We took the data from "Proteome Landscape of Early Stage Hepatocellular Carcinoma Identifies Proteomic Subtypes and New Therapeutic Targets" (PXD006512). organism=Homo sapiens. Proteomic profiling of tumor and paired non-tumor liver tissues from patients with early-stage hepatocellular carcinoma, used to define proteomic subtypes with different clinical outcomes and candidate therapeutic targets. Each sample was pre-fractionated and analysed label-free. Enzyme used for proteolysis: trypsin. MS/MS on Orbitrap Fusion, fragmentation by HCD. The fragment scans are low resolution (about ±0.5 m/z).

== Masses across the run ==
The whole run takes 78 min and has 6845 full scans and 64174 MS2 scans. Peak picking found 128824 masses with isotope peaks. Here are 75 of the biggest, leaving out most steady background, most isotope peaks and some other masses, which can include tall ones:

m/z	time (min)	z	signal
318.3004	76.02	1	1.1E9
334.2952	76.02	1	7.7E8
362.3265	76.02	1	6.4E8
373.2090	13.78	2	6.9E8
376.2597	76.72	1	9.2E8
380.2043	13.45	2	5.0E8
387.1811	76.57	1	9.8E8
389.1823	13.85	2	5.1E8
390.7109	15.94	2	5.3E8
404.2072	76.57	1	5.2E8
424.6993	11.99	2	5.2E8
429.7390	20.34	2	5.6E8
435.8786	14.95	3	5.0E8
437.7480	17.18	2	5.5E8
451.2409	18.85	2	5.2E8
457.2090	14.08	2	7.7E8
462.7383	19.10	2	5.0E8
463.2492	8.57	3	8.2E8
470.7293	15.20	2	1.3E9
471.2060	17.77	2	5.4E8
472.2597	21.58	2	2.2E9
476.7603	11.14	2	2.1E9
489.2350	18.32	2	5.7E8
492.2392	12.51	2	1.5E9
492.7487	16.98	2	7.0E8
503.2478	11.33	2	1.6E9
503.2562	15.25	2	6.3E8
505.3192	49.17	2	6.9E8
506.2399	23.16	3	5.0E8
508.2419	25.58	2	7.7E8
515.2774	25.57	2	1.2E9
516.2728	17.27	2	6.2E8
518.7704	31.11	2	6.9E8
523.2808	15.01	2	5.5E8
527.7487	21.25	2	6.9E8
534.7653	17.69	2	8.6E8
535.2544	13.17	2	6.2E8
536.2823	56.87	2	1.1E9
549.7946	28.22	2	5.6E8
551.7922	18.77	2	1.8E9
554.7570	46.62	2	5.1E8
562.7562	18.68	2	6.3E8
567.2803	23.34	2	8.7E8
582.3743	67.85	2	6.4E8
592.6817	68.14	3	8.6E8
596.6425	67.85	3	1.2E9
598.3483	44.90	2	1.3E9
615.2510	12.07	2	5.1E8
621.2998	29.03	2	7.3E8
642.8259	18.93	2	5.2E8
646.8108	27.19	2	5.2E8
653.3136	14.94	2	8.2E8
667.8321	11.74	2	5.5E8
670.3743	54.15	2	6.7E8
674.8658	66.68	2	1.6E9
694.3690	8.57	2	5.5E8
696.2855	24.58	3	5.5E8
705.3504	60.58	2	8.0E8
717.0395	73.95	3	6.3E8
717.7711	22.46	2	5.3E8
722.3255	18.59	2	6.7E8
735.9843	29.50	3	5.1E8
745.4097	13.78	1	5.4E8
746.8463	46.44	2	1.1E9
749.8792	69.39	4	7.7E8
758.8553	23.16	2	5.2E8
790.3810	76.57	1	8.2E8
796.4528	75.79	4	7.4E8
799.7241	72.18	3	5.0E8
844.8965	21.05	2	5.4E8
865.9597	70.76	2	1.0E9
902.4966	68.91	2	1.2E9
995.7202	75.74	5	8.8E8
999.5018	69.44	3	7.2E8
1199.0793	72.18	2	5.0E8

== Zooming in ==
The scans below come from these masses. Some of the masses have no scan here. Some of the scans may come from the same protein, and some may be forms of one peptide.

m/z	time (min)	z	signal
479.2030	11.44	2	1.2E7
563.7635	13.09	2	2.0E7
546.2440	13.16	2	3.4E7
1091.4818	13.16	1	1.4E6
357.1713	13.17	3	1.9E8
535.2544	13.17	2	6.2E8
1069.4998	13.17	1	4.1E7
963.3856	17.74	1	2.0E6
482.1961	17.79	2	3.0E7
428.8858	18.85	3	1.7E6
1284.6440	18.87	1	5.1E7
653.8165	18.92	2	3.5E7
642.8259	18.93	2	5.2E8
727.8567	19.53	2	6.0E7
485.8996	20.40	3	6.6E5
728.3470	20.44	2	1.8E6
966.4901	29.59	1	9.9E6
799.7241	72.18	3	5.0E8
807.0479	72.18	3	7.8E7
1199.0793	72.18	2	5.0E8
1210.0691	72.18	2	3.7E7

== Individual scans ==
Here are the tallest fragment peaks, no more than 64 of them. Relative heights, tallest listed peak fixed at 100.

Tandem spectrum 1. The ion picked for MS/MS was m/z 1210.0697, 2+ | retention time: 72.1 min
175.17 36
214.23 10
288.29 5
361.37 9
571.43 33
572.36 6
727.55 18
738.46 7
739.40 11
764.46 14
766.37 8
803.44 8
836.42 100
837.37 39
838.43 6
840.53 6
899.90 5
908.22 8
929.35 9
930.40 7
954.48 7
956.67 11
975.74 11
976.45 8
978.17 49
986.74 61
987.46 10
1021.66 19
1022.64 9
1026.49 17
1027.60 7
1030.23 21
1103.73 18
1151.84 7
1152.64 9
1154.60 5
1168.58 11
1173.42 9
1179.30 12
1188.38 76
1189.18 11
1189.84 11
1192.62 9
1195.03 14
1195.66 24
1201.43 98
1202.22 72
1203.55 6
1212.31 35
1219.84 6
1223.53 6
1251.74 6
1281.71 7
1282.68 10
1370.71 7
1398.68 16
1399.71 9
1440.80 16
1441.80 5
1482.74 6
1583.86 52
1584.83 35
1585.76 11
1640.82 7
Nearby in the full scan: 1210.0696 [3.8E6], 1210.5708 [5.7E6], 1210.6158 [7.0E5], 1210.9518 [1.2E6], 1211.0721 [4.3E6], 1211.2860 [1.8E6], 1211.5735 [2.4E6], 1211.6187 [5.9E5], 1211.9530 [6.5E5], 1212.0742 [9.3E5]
Proposed peptide: VNFSPPGDTNSLFPGTWYLER + a sodium ion in place of a proton (+21.982 Da) (site open), 90%
Annotated peaks:
175.17 36 y1
214.23 10 b2
288.29 5 unknown
361.37 9 b3
571.43 33 unknown
572.36 6 unknown
727.55 18 unknown
738.46 7 unknown
739.40 11 unknown
764.46 14 unknown
766.37 8 y5
803.44 8 unknown
836.42 100 b8
837.37 39 b8 13C
838.43 6 unknown
840.53 6 unknown
899.90 5 unknown
908.22 8 unknown
929.35 9 unknown
930.40 7 unknown
954.48 7 unknown
956.67 11 unknown
975.74 11 unknown
976.45 8 unknown
978.17 49 unknown
986.74 61 y17^2
987.46 10 unknown
1021.66 19 y8
1022.64 9 y8 13C
1026.49 17 unknown
1027.60 7 unknown
1030.23 21 y18^2
1103.73 18 y19^2
1151.84 7 unknown
1152.64 9 unknown
1154.60 5 unknown
1168.58 11 y9
1173.42 9 unknown
1179.30 12 unknown
1188.38 76 unknown
1189.18 11 unknown
1189.84 11 unknown
1192.62 9 unknown
1195.03 14 unknown
1195.66 24 unknown
1201.43 98 precursor-H2O^2
1202.22 72 unknown
1203.55 6 unknown
1212.31 35 unknown
1219.84 6 unknown
1223.53 6 a12
1251.74 6 b12
1281.71 7 y10
1282.68 10 unknown
1370.71 7 a13
1398.68 16 b13
1399.71 9 b13 13C
1440.80 16 unknown
1441.80 5 unknown
1482.74 6 y12
1583.86 52 y13
1584.83 35 y13 13C
1585.76 11 unknown
1640.82 7 unknown

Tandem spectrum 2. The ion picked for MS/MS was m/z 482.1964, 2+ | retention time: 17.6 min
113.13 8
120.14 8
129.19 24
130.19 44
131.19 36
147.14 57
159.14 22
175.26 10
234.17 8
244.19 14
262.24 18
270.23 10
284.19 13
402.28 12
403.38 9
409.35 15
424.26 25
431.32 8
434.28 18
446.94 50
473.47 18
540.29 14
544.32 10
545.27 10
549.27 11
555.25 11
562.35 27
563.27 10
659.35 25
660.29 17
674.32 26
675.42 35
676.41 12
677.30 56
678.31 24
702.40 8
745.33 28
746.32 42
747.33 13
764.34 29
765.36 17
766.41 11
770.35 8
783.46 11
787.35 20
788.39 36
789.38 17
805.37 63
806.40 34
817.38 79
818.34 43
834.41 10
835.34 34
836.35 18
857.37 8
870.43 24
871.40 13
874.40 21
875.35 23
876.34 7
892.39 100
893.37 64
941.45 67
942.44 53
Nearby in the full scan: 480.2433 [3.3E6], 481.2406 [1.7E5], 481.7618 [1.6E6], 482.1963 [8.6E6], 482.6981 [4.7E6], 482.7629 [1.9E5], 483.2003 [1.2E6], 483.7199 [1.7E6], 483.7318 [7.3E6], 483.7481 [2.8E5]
Proposed peptide: ASQDMFDK plus a sodium ion in place of a proton (+21.982 Da), site not determined, 90%
Annotated peaks:
113.13 8 unknown
120.14 8 imm. F
129.19 24 y1-H2O
130.19 44 unknown
131.19 36 unknown
147.14 57 y1
159.14 22 b2
175.26 10 unknown
234.17 8 unknown
244.19 14 y2-H2O
262.24 18 y2
270.23 10 b3-NH3
284.19 13 unknown
402.28 12 unknown
403.38 9 unknown
409.35 15 y3
424.26 25 b4
431.32 8 unknown
434.28 18 unknown
446.94 50 y7^2
473.47 18 precursor-H2O^2
540.29 14 y4
544.32 10 unknown
545.27 10 unknown
549.27 11 unknown
555.25 11 b5
562.35 27 unknown
563.27 10 unknown
659.35 25 unknown
660.29 17 unknown
674.32 26 a6
675.42 35 unknown
676.41 12 unknown
677.30 56 y5
678.31 24 y5 13C
702.40 8 b6
745.33 28 unknown
746.32 42 unknown
747.33 13 unknown
764.34 29 unknown
765.36 17 unknown
766.41 11 unknown
770.35 8 unknown
783.46 11 unknown
787.35 20 y6-H2O
788.39 36 unknown
789.38 17 unknown
805.37 63 y6
806.40 34 y6 13C
817.38 79 b7
818.34 43 b7 13C
834.41 10 unknown
835.34 34 unknown
836.35 18 unknown
857.37 8 unknown
870.43 24 unknown
871.40 13 unknown
874.40 21 y7-H2O
875.35 23 y7-NH3
876.34 7 y7-NH3 13C
892.39 100 y7
893.37 64 y7 13C
941.45 67 unknown
942.44 53 unknown

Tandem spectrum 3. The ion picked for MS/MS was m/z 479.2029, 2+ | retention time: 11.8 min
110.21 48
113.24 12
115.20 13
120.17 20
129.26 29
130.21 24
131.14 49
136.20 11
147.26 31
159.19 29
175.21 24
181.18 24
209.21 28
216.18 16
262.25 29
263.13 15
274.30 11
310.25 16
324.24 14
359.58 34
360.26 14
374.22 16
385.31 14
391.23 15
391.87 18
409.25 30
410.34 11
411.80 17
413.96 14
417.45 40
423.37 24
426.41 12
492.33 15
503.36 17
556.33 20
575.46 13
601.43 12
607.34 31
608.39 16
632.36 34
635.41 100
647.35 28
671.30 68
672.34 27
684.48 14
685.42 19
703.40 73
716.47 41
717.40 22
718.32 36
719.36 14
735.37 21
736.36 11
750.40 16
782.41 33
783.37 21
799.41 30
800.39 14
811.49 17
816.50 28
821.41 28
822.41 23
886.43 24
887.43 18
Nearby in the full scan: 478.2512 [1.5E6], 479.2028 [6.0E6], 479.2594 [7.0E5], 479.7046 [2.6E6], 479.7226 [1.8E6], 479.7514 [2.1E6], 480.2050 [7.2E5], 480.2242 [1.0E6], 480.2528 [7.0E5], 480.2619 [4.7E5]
Against scan 2, this peptide measures about 5.99 Da lighter. Recurring here: that scan's b2, y1, y2 and y3. Shifted by that mass: scan 2's b7 to 811.49, y5 to 671.30, y6 to 799.41, y7 to 886.43.
Proposed peptide: ASQDM(+15.99)FDK, 99%
Annotated peaks:
110.21 48 unknown
113.24 12 unknown
115.20 13 unknown
120.17 20 imm. F
129.26 29 unknown
130.21 24 unknown
131.14 49 a2
136.20 11 unknown
147.26 31 y1
159.19 29 b2
175.21 24 unknown
181.18 24 unknown
209.21 28 unknown
216.18 16 unknown
262.25 29 y2
263.13 15 unknown
274.30 11 unknown
310.25 16 unknown
324.24 14 unknown
359.58 34 unknown
360.26 14 unknown
374.22 16 unknown
385.31 14 unknown
391.23 15 y3-H2O or y6-H2O^2
391.87 18 unknown
409.25 30 y3
410.34 11 y3 13C
411.80 17 unknown
413.96 14 unknown
417.45 40 unknown
423.37 24 unknown
426.41 12 unknown
492.33 15 unknown
503.36 17 unknown
556.33 20 y4
575.46 13 unknown
601.43 12 unknown
607.34 31 unknown
608.39 16 unknown
632.36 34 unknown
635.41 100 unknown
647.35 28 unknown
671.30 68 y5
672.34 27 y5 13C
684.48 14 unknown
685.42 19 unknown
703.40 73 unknown
716.47 41 unknown
717.40 22 unknown
718.32 36 unknown
719.36 14 unknown
735.37 21 unknown
736.36 11 unknown
750.40 16 unknown
782.41 33 unknown
783.37 21 unknown
799.41 30 y6
800.39 14 y6 13C
811.49 17 b7
816.50 28 unknown
821.41 28 unknown
822.41 23 unknown
886.43 24 y7
887.43 18 unknown

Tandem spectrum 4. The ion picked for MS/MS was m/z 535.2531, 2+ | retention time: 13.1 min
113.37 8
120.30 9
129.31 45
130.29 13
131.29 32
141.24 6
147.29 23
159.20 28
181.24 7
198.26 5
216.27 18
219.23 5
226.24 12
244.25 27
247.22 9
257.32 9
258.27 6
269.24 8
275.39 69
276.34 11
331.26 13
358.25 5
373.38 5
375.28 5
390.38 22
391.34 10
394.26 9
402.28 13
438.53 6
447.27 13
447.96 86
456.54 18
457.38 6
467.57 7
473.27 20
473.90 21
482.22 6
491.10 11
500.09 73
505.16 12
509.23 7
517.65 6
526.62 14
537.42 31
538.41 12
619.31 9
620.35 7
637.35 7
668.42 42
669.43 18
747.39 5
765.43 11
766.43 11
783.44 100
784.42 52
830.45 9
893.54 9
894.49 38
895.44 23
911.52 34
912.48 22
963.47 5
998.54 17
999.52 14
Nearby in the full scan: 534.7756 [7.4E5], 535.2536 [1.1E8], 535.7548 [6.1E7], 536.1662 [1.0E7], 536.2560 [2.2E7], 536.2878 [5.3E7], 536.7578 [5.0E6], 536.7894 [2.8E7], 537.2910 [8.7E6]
Against scan 2, the neutral mass is about 106.11 Da heavier. Shared peaks include that scan's b2 and y1. Moved by the same mass, divided by the ion's charge: that scan's y5 to 783.44 (y6 here), y6 to 911.52 (y7 here), y7 to 998.54 (y8 here), y7^2 to 500.09 (y8^2 here).
Proposed peptide: ASQDMFDKK, 99%
Annotated peaks:
113.37 8 unknown
120.30 9 imm. F
129.31 45 y1-H2O
130.29 13 unknown
131.29 32 a2
141.24 6 b2-H2O
147.29 23 y1
159.20 28 b2
181.24 7 unknown
198.26 5 unknown
216.27 18 unknown
219.23 5 unknown
226.24 12 unknown
244.25 27 unknown
247.22 9 unknown
257.32 9 y2-H2O
258.27 6 unknown
269.24 8 b3-H2O
275.39 69 y2
276.34 11 unknown
331.26 13 unknown
358.25 5 unknown
373.38 5 y3-NH3
375.28 5 unknown
390.38 22 y3
391.34 10 unknown
394.26 9 unknown
402.28 13 b4
438.53 6 unknown
447.27 13 unknown
447.96 86 unknown
456.54 18 y7^2
457.38 6 unknown
467.57 7 unknown
473.27 20 unknown
473.90 21 unknown
482.22 6 unknown
491.10 11 unknown
500.09 73 y8^2
505.16 12 unknown
509.23 7 unknown
517.65 6 unknown
526.62 14 precursor-H2O^2
537.42 31 y4
538.41 12 y4 13C
619.31 9 unknown
620.35 7 unknown
637.35 7 unknown
668.42 42 y5
669.43 18 y5 13C
747.39 5 unknown
765.43 11 y6-H2O
766.43 11 unknown
783.44 100 y6
784.42 52 y6 13C
830.45 9 unknown
893.54 9 y7-H2O
894.49 38 y7-NH3
895.44 23 y7-NH3 13C
911.52 34 y7
912.48 22 y7 13C
963.47 5 unknown
998.54 17 y8
999.52 14 y8 13C

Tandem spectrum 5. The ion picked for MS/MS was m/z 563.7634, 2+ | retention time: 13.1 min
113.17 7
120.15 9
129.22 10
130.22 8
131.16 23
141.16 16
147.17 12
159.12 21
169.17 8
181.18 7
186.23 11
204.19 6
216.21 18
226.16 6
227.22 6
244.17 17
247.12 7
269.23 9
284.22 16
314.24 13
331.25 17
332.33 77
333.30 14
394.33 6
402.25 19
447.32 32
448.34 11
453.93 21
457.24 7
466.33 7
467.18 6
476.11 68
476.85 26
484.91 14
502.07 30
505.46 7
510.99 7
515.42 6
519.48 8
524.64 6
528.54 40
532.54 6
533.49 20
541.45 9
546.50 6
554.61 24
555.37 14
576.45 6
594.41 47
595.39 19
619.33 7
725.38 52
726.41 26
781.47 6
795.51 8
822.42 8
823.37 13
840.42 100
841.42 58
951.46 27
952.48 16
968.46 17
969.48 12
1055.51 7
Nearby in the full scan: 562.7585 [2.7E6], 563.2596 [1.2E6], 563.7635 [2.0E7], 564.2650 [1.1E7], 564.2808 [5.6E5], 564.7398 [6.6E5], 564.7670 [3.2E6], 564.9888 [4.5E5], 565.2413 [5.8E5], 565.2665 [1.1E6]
Against scan 4, this peptide measures about 57.02 Da heavier. Shared peaks include that scan's b2, b4 and y1. Shifted by that mass: that scan's y2 to 332.33, y3 to 447.32, y4 to 594.41, y5 to 725.38, y6 to 840.42.
Proposed peptide: ASQDMFDK(+57.02)K, 75%
Annotated peaks:
113.17 7 unknown
120.15 9 imm. F
129.22 10 y1-H2O
130.22 8 unknown
131.16 23 a2
141.16 16 b2-H2O
147.17 12 y1
159.12 21 b2
169.17 8 unknown
181.18 7 unknown
186.23 11 unknown
204.19 6 unknown
216.21 18 unknown
226.16 6 unknown
227.22 6 unknown
244.17 17 unknown
247.12 7 unknown
269.23 9 b3-H2O
284.22 16 unknown
314.24 13 y2-H2O
331.25 17 unknown
332.33 77 y2
333.30 14 unknown
394.33 6 unknown
402.25 19 b4
447.32 32 y3
448.34 11 y3 13C
453.93 21 unknown
457.24 7 unknown
466.33 7 unknown
467.18 6 unknown
476.11 68 unknown
476.85 26 unknown
484.91 14 y7^2
502.07 30 unknown
505.46 7 unknown
510.99 7 unknown
515.42 6 unknown
519.48 8 y8-H2O^2
524.64 6 unknown
528.54 40 y8^2
532.54 6 unknown
533.49 20 unknown
541.45 9 unknown
546.50 6 unknown
554.61 24 unknown
555.37 14 unknown
576.45 6 y4-H2O
594.41 47 y4
595.39 19 y4 13C
619.33 7 unknown
725.38 52 y5
726.41 26 y5 13C
781.47 6 unknown
795.51 8 b7
822.42 8 y6-H2O
823.37 13 unknown
840.42 100 y6
841.42 58 y6 13C
951.46 27 y7-NH3
952.48 16 y7-NH3 13C
968.46 17 y7
969.48 12 y7 13C
1055.51 7 y8

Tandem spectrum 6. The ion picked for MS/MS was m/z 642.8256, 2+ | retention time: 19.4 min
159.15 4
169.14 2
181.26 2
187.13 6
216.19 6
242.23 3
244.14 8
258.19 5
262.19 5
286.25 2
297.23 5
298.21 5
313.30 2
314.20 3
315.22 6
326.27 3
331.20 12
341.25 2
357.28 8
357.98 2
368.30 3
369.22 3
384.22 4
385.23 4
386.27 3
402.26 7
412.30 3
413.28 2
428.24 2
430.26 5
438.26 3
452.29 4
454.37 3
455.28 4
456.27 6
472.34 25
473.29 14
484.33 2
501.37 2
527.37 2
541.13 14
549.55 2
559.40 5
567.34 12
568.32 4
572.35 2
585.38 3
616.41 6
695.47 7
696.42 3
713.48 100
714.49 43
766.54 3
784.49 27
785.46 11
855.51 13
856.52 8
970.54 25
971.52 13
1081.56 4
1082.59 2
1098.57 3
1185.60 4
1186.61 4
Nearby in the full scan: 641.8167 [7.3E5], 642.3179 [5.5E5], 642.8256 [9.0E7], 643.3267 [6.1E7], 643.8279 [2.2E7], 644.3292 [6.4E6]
Proposed peptide: VSQDAAPGSPLDK, 99%
Annotated peaks:
159.15 4 a2
169.14 2 b2-H2O
181.26 2 unknown
187.13 6 b2
216.19 6 unknown
242.23 3 unknown
244.14 8 y2-H2O
258.19 5 unknown
262.19 5 y2
286.25 2 unknown
297.23 5 b3-H2O
298.21 5 b3-NH3
313.30 2 unknown
314.20 3 unknown
315.22 6 b3
326.27 3 unknown
331.20 12 unknown
341.25 2 unknown
357.28 8 y3-H2O or y7^2
357.98 2 unknown
368.30 3 unknown
369.22 3 unknown
384.22 4 unknown
385.23 4 unknown
386.27 3 unknown
402.26 7 a4
412.30 3 b4-H2O
413.28 2 unknown
428.24 2 y9^2
430.26 5 b4
438.26 3 unknown
452.29 4 unknown
454.37 3 y4-H2O
455.28 4 y4-NH3
456.27 6 unknown
472.34 25 y4
473.29 14 unknown
484.33 2 b5-NH3
501.37 2 b5
527.37 2 unknown
541.13 14 unknown
549.55 2 unknown
559.40 5 y5
567.34 12 unknown
568.32 4 unknown
572.35 2 b6
585.38 3 unknown
616.41 6 y6
695.47 7 y7-H2O
696.42 3 unknown
713.48 100 y7
714.49 43 y7 13C
766.54 3 y8-H2O
784.49 27 y8
785.46 11 y8 13C
855.51 13 y9
856.52 8 y9 13C
970.54 25 y10
971.52 13 y10 13C
1081.56 4 y11-NH3
1082.59 2 y11-NH3 13C
1098.57 3 y11
1185.60 4 y12
1186.61 4 y12 13C

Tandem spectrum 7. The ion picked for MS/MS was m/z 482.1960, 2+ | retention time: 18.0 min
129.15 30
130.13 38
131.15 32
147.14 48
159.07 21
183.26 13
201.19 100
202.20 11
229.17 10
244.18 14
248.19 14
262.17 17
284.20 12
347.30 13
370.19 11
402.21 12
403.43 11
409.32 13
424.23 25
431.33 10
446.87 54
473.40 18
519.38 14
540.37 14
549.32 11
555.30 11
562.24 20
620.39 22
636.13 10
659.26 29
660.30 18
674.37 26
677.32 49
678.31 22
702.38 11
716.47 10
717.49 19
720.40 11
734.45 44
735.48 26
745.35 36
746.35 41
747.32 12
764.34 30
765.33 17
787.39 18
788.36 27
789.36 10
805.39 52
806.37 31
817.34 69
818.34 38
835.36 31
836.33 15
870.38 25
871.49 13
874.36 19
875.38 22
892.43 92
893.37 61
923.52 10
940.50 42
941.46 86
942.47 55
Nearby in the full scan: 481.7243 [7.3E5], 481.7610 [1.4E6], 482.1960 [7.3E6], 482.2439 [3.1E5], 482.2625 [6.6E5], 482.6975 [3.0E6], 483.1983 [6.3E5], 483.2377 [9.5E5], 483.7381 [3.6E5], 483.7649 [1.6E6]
The same precursor as scan 2 and at about the same time. The peaks in common include scan 2's y1, y2, y3, y4, y5, y6, y7 and y7^2.
Proposed peptide: ASQDMFDK with a sodium ion in place of a proton (+21.982 Da) (unlocalised), 90%
Annotated peaks:
129.15 30 y1-H2O
130.13 38 unknown
131.15 32 unknown
147.14 48 y1
159.07 21 b2
183.26 13 unknown
201.19 100 unknown
202.20 11 unknown
229.17 10 unknown
244.18 14 y2-H2O
248.19 14 unknown
262.17 17 y2
284.20 12 unknown
347.30 13 unknown
370.19 11 unknown
402.21 12 unknown
403.43 11 unknown
409.32 13 y3
424.23 25 b4
431.33 10 unknown
446.87 54 y7^2
473.40 18 precursor-H2O^2
519.38 14 unknown
540.37 14 y4
549.32 11 unknown
555.30 11 b5
562.24 20 unknown
620.39 22 unknown
636.13 10 unknown
659.26 29 y5-H2O
660.30 18 unknown
674.37 26 unknown
677.32 49 y5
678.31 22 y5 13C
702.38 11 b6
716.47 10 unknown
717.49 19 unknown
720.40 11 unknown
734.45 44 unknown
735.48 26 unknown
745.35 36 unknown
746.35 41 unknown
747.32 12 unknown
764.34 30 unknown
765.33 17 unknown
787.39 18 y6-H2O
788.36 27 y6-NH3
789.36 10 y6-NH3 13C
805.39 52 y6
806.37 31 y6 13C
817.34 69 b7
818.34 38 b7 13C
835.36 31 unknown
836.33 15 unknown
870.38 25 unknown
871.49 13 unknown
874.36 19 y7-H2O
875.38 22 y7-NH3
892.43 92 y7
893.37 61 y7 13C
923.52 10 unknown
940.50 42 unknown
941.46 86 unknown
942.47 55 unknown

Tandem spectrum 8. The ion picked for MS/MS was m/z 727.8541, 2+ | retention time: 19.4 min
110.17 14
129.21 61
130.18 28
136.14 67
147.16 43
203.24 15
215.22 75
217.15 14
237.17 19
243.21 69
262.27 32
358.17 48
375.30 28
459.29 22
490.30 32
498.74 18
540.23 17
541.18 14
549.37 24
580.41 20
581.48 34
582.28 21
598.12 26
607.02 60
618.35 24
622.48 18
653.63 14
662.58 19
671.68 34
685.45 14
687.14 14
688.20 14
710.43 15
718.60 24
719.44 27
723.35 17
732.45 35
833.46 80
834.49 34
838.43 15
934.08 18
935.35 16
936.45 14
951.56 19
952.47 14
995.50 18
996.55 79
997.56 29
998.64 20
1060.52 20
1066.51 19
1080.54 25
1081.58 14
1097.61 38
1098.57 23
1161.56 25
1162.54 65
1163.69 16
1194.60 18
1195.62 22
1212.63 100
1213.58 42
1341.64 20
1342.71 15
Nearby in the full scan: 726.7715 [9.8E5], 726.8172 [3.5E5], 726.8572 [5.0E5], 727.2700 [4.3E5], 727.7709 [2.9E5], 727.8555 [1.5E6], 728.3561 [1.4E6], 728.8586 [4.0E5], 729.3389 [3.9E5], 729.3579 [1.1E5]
Proposed peptide: LEDTYTNKDLDK, 99%
Annotated peaks:
110.17 14 unknown
129.21 61 y1-H2O
130.18 28 unknown
136.14 67 imm. Y
147.16 43 y1
203.24 15 unknown
215.22 75 a2
217.15 14 unknown
237.17 19 unknown
243.21 69 b2
262.27 32 y2
358.17 48 b3
375.30 28 y3
459.29 22 b4
490.30 32 y4
498.74 18 y8^2
540.23 17 unknown
541.18 14 unknown
549.37 24 y9^2
580.41 20 unknown
581.48 34 unknown
582.28 21 unknown
598.12 26 unknown
607.02 60 y10^2
618.35 24 y5
622.48 18 unknown
653.63 14 unknown
662.58 19 unknown
671.68 34 y11^2
685.45 14 unknown
687.14 14 unknown
688.20 14 unknown
710.43 15 unknown
718.60 24 unknown
719.44 27 unknown
723.35 17 b6
732.45 35 y6
833.46 80 y7
834.49 34 y7 13C
838.43 15 unknown
934.08 18 unknown
935.35 16 unknown
936.45 14 unknown
951.56 19 unknown
952.47 14 unknown
995.50 18 unknown
996.55 79 y8
997.56 29 y8 13C
998.64 20 unknown
1060.52 20 unknown
1066.51 19 unknown
1080.54 25 b9
1081.58 14 b9 13C
1097.61 38 y9
1098.57 23 y9 13C
1161.56 25 unknown
1162.54 65 unknown
1163.69 16 unknown
1194.60 18 y10-H2O
1195.62 22 y10-NH3
1212.63 100 y10
1213.58 42 y10 13C
1341.64 20 y11
1342.71 15 y11 13C

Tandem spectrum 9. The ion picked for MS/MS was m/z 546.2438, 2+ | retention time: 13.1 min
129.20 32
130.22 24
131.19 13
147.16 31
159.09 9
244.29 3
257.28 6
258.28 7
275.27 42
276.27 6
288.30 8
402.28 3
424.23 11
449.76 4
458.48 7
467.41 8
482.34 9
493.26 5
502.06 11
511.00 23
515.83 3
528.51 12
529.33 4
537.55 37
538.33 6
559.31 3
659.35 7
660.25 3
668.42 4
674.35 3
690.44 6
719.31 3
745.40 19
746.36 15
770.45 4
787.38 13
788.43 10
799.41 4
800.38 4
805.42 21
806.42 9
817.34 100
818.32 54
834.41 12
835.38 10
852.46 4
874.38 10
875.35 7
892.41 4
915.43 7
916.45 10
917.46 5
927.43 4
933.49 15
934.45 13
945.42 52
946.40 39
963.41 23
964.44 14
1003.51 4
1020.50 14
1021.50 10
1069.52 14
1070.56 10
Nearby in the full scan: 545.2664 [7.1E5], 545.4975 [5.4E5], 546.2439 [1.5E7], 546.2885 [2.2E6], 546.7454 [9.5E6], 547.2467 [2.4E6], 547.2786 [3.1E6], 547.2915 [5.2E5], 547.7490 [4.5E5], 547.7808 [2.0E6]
Relative to scan 4, this peptide measures about 21.98 Da heavier. The peaks in common include scan 4's b2, y1, y2 and y5. Shifted by that mass, divided by the ion's charge: that scan's b4 to 424.23, y6 to 805.42, y7 to 933.49, y7^2 to 467.41, y8 to 1020.50.
Proposed peptide: ASQDMFDKK plus a sodium ion in place of a proton (+21.982 Da), site not determined, 90%
Annotated peaks:
129.20 32 y1-H2O
130.22 24 unknown
131.19 13 unknown
147.16 31 y1
159.09 9 b2
244.29 3 unknown
257.28 6 y2-H2O
258.28 7 y2-NH3
275.27 42 y2
276.27 6 unknown
288.30 8 unknown
402.28 3 unknown
424.23 11 b4
449.76 4 unknown
458.48 7 unknown
467.41 8 y7^2
482.34 9 unknown
493.26 5 unknown
502.06 11 unknown
511.00 23 y8^2
515.83 3 unknown
528.51 12 unknown
529.33 4 unknown
537.55 37 precursor-H2O^2
538.33 6 unknown
559.31 3 unknown
659.35 7 unknown
660.25 3 unknown
668.42 4 y5
674.35 3 a6
690.44 6 unknown
719.31 3 unknown
745.40 19 unknown
746.36 15 unknown
770.45 4 unknown
787.38 13 y6-H2O
788.43 10 unknown
799.41 4 b7-H2O
800.38 4 unknown
805.42 21 y6
806.42 9 y6 13C
817.34 100 b7
818.32 54 b7 13C
834.41 12 unknown
835.38 10 unknown
852.46 4 unknown
874.38 10 unknown
875.35 7 unknown
892.41 4 unknown
915.43 7 y7-H2O
916.45 10 y7-NH3
917.46 5 unknown
927.43 4 b8-H2O
933.49 15 y7
934.45 13 unknown
945.42 52 b8
946.40 39 b8 13C
963.41 23 unknown
964.44 14 unknown
1003.51 4 y8-NH3
1020.50 14 y8
1021.50 10 y8 13C
1069.52 14 unknown
1070.56 10 unknown

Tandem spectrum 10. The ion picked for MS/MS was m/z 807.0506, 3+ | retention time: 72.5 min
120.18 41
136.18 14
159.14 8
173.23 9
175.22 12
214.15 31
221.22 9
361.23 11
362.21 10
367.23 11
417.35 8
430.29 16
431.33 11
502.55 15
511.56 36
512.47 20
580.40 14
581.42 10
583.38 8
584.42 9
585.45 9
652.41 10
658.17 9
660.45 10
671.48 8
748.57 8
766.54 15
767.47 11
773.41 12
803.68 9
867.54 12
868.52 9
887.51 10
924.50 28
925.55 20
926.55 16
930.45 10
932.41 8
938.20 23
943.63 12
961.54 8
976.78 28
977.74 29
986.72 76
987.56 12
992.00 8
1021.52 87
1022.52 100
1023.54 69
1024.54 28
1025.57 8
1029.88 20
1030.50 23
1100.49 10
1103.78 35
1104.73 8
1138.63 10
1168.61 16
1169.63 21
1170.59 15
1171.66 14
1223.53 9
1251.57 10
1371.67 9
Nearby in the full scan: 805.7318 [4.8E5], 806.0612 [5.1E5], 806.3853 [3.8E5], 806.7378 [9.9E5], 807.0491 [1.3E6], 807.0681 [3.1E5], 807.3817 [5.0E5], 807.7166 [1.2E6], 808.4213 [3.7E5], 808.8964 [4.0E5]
Same neutral mass as scan 1, in a different charge state and at about the same time. Recurring here: that scan's b12, y1, y5, y8, y9, y17^2, y18^2 and y19^2.
Proposed peptide: VNFSPPGDTNSLFPGTWYLER + a sodium ion in place of a proton (+21.982 Da) (site open), 90%
Annotated peaks:
120.18 41 imm. F
136.18 14 imm. Y
159.14 8 imm. W
173.23 9 unknown
175.22 12 y1
214.15 31 b2
221.22 9 unknown
361.23 11 b3
362.21 10 unknown
367.23 11 unknown
417.35 8 y3
430.29 16 b4-H2O
431.33 11 unknown
502.55 15 unknown
511.56 36 y8^2
512.47 20 unknown
580.40 14 y4
581.42 10 unknown
583.38 8 unknown
584.42 9 unknown
585.45 9 unknown
652.41 10 unknown
658.17 9 unknown
660.45 10 unknown
671.48 8 a7
748.57 8 b14^2
766.54 15 y5
767.47 11 unknown
773.41 12 unknown
803.68 9 unknown
867.54 12 y6
868.52 9 unknown
887.51 10 unknown
924.50 28 y7
925.55 20 y7 13C
926.55 16 unknown
930.45 10 unknown
932.41 8 unknown
938.20 23 y16^2
943.63 12 unknown
961.54 8 unknown
976.78 28 unknown
977.74 29 unknown
986.72 76 y17^2
987.56 12 unknown
992.00 8 unknown
1021.52 87 y8
1022.52 100 unknown
1023.54 69 unknown
1024.54 28 unknown
1025.57 8 unknown
1029.88 20 y18^2
1030.50 23 unknown
1100.49 10 unknown
1103.78 35 y19^2
1104.73 8 unknown
1138.63 10 b11
1168.61 16 y9
1169.63 21 unknown
1170.59 15 unknown
1171.66 14 unknown
1223.53 9 unknown
1251.57 10 b12
1371.67 9 unknown

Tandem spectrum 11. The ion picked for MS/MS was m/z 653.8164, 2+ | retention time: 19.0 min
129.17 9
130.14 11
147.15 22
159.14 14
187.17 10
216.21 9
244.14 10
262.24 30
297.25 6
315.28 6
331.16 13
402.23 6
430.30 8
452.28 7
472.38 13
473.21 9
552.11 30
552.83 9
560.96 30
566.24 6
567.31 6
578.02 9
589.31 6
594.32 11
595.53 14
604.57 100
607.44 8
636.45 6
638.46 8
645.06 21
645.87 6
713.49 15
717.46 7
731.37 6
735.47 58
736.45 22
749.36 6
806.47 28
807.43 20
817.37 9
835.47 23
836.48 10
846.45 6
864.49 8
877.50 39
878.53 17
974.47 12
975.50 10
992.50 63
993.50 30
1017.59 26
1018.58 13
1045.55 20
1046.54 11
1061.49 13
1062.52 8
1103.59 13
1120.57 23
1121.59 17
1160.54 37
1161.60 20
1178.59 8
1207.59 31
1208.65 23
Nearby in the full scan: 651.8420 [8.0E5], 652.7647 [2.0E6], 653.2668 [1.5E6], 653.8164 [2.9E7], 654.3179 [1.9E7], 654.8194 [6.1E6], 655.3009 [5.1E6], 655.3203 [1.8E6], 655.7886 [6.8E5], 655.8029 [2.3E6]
Proposed peptide: none found

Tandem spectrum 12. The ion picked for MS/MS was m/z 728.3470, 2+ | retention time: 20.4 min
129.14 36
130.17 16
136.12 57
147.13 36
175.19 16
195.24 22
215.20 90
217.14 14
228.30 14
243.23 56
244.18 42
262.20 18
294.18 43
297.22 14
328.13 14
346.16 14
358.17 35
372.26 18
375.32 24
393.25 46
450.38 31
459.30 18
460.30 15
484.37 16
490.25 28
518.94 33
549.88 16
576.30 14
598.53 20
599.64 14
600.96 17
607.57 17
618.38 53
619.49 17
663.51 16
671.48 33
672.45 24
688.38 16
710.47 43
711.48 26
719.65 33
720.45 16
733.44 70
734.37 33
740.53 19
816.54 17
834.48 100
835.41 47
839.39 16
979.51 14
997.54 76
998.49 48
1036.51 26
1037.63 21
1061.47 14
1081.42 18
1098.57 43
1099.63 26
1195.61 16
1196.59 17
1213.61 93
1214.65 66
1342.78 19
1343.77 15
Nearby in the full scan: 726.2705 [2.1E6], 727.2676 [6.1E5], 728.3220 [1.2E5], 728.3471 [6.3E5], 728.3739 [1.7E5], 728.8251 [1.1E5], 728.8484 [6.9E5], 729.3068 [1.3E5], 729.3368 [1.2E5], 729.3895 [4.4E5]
Against scan 8, this peptide measures about 0.99 Da heavier. Shared peaks include scan 8's b2, b3, b4, y1, y2, y3, y4 and y5.
Proposed peptide: LEDTYTN(+0.98)KDLDK, 99%
Annotated peaks:
129.14 36 y1-H2O
130.17 16 unknown
136.12 57 imm. Y
147.13 36 y1
175.19 16 unknown
195.24 22 unknown
215.20 90 a2
217.14 14 unknown
228.30 14 unknown
243.23 56 b2
244.18 42 unknown
262.20 18 y2
294.18 43 unknown
297.22 14 unknown
328.13 14 unknown
346.16 14 unknown
358.17 35 b3
372.26 18 unknown
375.32 24 y3
393.25 46 unknown
450.38 31 unknown
459.30 18 b4
460.30 15 unknown
484.37 16 unknown
490.25 28 y4
518.94 33 unknown
549.88 16 y9^2
576.30 14 unknown
598.53 20 unknown
599.64 14 unknown
600.96 17 unknown
607.57 17 y10^2
618.38 53 y5
619.49 17 y5 13C
663.51 16 unknown
671.48 33 unknown
672.45 24 unknown
688.38 16 unknown
710.47 43 unknown
711.48 26 unknown
719.65 33 precursor-H2O^2
720.45 16 unknown
733.44 70 y6
734.37 33 y6 13C
740.53 19 unknown
816.54 17 y7-H2O
834.48 100 y7
835.41 47 y7 13C
839.39 16 unknown
979.51 14 y8-H2O
997.54 76 y8
998.49 48 y8 13C
1036.51 26 unknown
1037.63 21 unknown
1061.47 14 unknown
1081.42 18 b9
1098.57 43 y9
1099.63 26 y9 13C
1195.61 16 y10-H2O
1196.59 17 y10-NH3
1213.61 93 y10
1214.65 66 y10 13C
1342.78 19 y11
1343.77 15 y11 13C

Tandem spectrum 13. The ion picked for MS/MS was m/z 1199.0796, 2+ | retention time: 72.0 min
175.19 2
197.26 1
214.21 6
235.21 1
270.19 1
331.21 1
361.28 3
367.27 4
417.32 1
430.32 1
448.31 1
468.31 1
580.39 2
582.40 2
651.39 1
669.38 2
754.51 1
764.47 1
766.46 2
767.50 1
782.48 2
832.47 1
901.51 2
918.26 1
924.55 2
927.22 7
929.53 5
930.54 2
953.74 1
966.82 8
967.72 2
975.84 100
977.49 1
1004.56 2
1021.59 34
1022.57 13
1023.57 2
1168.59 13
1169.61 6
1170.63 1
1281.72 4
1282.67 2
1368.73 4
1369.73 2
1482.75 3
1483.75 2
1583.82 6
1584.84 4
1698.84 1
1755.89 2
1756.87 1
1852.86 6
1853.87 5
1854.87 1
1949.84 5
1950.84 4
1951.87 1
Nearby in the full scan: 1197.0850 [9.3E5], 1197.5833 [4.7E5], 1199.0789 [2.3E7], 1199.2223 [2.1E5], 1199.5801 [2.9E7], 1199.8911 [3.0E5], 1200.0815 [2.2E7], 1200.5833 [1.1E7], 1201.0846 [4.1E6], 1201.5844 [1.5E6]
Against scan 1, this peptide measures about 21.98 Da lighter. Recurring here: scan 1's b3, y1, y5, y8, y9, y10, y12 and y13. Moved by the same mass, divided by the ion's charge: scan 1's y17^2 to 975.84.
Proposed peptide: VNFSPPGDTNSLFPGTWYLER, 99%
Annotated peaks:
175.19 2 y1
197.26 1 unknown
214.21 6 b2
235.21 1 unknown
270.19 1 unknown
331.21 1 unknown
361.28 3 b3
367.27 4 unknown
417.32 1 y3
430.32 1 unknown
448.31 1 b4
468.31 1 unknown
580.39 2 y4
582.40 2 unknown
651.39 1 unknown
669.38 2 unknown
754.51 1 unknown
764.47 1 unknown
766.46 2 y5
767.50 1 y5 13C
782.48 2 unknown
832.47 1 unknown
901.51 2 unknown
918.26 1 unknown
924.55 2 y7
927.22 7 y16^2
929.53 5 unknown
930.54 2 unknown
953.74 1 unknown
966.82 8 unknown
967.72 2 unknown
975.84 100 y17^2
977.49 1 unknown
1004.56 2 unknown
1021.59 34 y8
1022.57 13 y8 13C
1023.57 2 unknown
1168.59 13 y9
1169.61 6 y9 13C
1170.63 1 unknown
1281.72 4 y10
1282.67 2 y10 13C
1368.73 4 y11
1369.73 2 y11 13C
1482.75 3 y12
1483.75 2 y12 13C
1583.82 6 y13
1584.84 4 y13 13C
1698.84 1 unknown
1755.89 2 y15
1756.87 1 y15 13C
1852.86 6 y16
1853.87 5 y16 13C
1854.87 1 unknown
1949.84 5 y17
1950.84 4 y17 13C
1951.87 1 unknown

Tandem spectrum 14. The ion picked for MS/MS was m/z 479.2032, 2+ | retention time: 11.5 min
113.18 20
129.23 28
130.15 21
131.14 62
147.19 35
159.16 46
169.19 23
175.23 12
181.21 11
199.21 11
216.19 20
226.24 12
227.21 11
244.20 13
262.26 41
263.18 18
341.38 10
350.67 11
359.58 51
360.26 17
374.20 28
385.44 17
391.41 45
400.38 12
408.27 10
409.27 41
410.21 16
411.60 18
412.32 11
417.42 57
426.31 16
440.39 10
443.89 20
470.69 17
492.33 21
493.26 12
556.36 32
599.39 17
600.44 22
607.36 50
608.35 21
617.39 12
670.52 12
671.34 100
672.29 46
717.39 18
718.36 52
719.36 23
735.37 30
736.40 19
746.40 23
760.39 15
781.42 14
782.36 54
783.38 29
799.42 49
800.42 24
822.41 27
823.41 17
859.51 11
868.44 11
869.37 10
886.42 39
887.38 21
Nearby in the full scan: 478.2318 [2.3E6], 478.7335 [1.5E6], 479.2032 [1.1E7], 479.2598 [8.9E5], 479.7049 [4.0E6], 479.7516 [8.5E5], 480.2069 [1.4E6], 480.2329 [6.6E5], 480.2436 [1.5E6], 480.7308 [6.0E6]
The same precursor as scan 3 and at about the same time. The peaks in common include scan 3's b2, y1, y2, y3, y4, y5, y6 and y7.
Proposed peptide: ASQDM(+15.99)FDK, 99%
Annotated peaks:
113.18 20 unknown
129.23 28 y1-H2O
130.15 21 unknown
131.14 62 a2
147.19 35 y1
159.16 46 b2
169.19 23 unknown
175.23 12 unknown
181.21 11 unknown
199.21 11 unknown
216.19 20 unknown
226.24 12 unknown
227.21 11 unknown
244.20 13 y2-H2O
262.26 41 y2
263.18 18 unknown
341.38 10 unknown
350.67 11 unknown
359.58 51 unknown
360.26 17 unknown
374.20 28 unknown
385.44 17 unknown
391.41 45 unknown
400.38 12 y6^2
408.27 10 unknown
409.27 41 y3
410.21 16 y3 13C
411.60 18 unknown
412.32 11 unknown
417.42 57 unknown
426.31 16 unknown
440.39 10 unknown
443.89 20 y7^2
470.69 17 unknown
492.33 21 unknown
493.26 12 unknown
556.36 32 y4
599.39 17 unknown
600.44 22 unknown
607.36 50 unknown
608.35 21 unknown
617.39 12 unknown
670.52 12 unknown
671.34 100 y5
672.29 46 y5 13C
717.39 18 unknown
718.36 52 unknown
719.36 23 unknown
735.37 30 unknown
736.40 19 unknown
746.40 23 unknown
760.39 15 unknown
781.42 14 y6-H2O
782.36 54 unknown
783.38 29 unknown
799.42 49 y6
800.42 24 y6 13C
822.41 27 unknown
823.41 17 unknown
859.51 11 unknown
868.44 11 y7-H2O
869.37 10 unknown
886.42 39 y7
887.38 21 y7 13C

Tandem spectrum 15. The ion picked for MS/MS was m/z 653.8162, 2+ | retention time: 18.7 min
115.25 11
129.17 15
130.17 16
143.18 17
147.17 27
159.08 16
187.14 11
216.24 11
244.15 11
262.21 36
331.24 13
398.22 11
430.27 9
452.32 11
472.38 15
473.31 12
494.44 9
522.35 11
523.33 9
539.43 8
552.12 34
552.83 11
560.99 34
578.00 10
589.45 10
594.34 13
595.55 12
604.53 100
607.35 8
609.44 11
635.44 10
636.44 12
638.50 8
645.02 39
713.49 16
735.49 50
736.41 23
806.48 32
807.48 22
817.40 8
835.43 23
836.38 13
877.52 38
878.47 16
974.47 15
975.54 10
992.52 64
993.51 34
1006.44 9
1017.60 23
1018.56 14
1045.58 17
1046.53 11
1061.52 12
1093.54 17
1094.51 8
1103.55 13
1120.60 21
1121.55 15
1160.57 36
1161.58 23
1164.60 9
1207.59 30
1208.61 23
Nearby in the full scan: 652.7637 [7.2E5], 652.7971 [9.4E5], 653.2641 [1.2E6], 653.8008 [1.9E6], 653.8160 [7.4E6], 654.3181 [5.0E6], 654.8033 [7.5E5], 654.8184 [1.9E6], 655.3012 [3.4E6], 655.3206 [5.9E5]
Relative to scan 6, the neutral mass is about 21.98 Da heavier. The peaks in common include that scan's b2, y2, y4 and y7. Moved by the same mass: that scan's b4 to 452.32, b6 to 594.34, y10 to 992.52, y11 to 1120.60, y12 to 1207.59.
Proposed peptide: VSQDAAPGSPLDK + a sodium ion in place of a proton (+21.982 Da) (site open), 90%
Annotated peaks:
115.25 11 unknown
129.17 15 y1-H2O
130.17 16 y1-NH3
143.18 17 unknown
147.17 27 y1
159.08 16 a2
187.14 11 b2
216.24 11 unknown
244.15 11 y2-H2O
262.21 36 y2
331.24 13 unknown
398.22 11 unknown
430.27 9 unknown
452.32 11 b4
472.38 15 y4
473.31 12 unknown
494.44 9 unknown
522.35 11 unknown
523.33 9 unknown
539.43 8 unknown
552.12 34 unknown
552.83 11 unknown
560.99 34 y11^2
578.00 10 unknown
589.45 10 unknown
594.34 13 b6
595.55 12 unknown
604.53 100 y12^2
607.35 8 unknown
609.44 11 unknown
635.44 10 unknown
636.44 12 unknown
638.50 8 unknown
645.02 39 precursor-H2O^2
713.49 16 y7
735.49 50 unknown
736.41 23 unknown
806.48 32 unknown
807.48 22 unknown
817.40 8 b9-H2O
835.43 23 b9
836.38 13 b9 13C
877.52 38 unknown
878.47 16 unknown
974.47 15 y10-H2O
975.54 10 unknown
992.52 64 y10
993.51 34 y10 13C
1006.44 9 unknown
1017.60 23 a11
1018.56 14 unknown
1045.58 17 b11
1046.53 11 b11 13C
1061.52 12 unknown
1093.54 17 unknown
1094.51 8 unknown
1103.55 13 y11-NH3
1120.60 21 y11
1121.55 15 y11 13C
1160.57 36 b12
1161.58 23 b12 13C
1164.60 9 unknown
1207.59 30 y12
1208.61 23 y12 13C

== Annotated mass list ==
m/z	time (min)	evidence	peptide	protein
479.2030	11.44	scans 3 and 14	ASQDM(+15.99)FDK	HMGCS2
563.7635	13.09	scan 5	ASQDMFDK(+57.02)K (uncertain)	HMGCS2, if the peptide is right
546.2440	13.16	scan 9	ASQDMFDKK with a sodium ion in place of a proton (+21.982 Da); the site is not settled	HMGCS2
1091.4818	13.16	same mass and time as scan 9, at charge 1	ASQDMFDKK with a sodium ion in place of a proton (+21.982 Da); the site is not settled	HMGCS2
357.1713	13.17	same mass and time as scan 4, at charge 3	ASQDMFDKK	HMGCS2
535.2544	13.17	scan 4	ASQDMFDKK	HMGCS2
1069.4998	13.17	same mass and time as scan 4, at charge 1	ASQDMFDKK	HMGCS2
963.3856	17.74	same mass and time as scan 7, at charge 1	ASQDMFDK with a sodium ion in place of a proton (+21.982 Da); the site is not settled	HMGCS2
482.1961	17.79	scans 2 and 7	ASQDMFDK plus a sodium ion in place of a proton (+21.982 Da), site not determined	HMGCS2
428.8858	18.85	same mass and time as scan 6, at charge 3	VSQDAAPGSPLDK	HMGCS2
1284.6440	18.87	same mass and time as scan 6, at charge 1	VSQDAAPGSPLDK	HMGCS2
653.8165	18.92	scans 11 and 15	VSQDAAPGSPLDK with a sodium ion in place of a proton (+21.982 Da) (unlocalised)	HMGCS2
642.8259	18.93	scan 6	VSQDAAPGSPLDK	HMGCS2
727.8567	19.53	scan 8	LEDTYTNKDLDK	HMGCS2
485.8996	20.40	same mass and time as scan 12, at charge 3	LEDTYTN(+0.98)KDLDK	HMGCS2
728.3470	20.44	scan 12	LEDTYTN(+0.98)KDLDK	HMGCS2
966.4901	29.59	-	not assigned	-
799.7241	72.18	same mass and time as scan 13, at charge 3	VNFSPPGDTNSLFPGTWYLER	HMGCS2
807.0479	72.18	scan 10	VNFSPPGDTNSLFPGTWYLER, carrying a sodium ion in place of a proton (+21.982 Da) at an undetermined site	HMGCS2
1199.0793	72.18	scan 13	VNFSPPGDTNSLFPGTWYLER	HMGCS2
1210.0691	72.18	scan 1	VNFSPPGDTNSLFPGTWYLER, carrying a sodium ion in place of a proton (+21.982 Da) at an undetermined site	HMGCS2

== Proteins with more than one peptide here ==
- Scans 1, 2, 3, 4, 6, 7, 8, 9, 10, 12, 13, 14 and 15: 5 peptides of Hydroxymethylglutaryl-CoA synthase, mitochondrial (HMGCS2, P54868). These scans cover residues 343-354, 359-367, 425-437 and 474-494 of its 508 residues. Scan 5 may belong here too.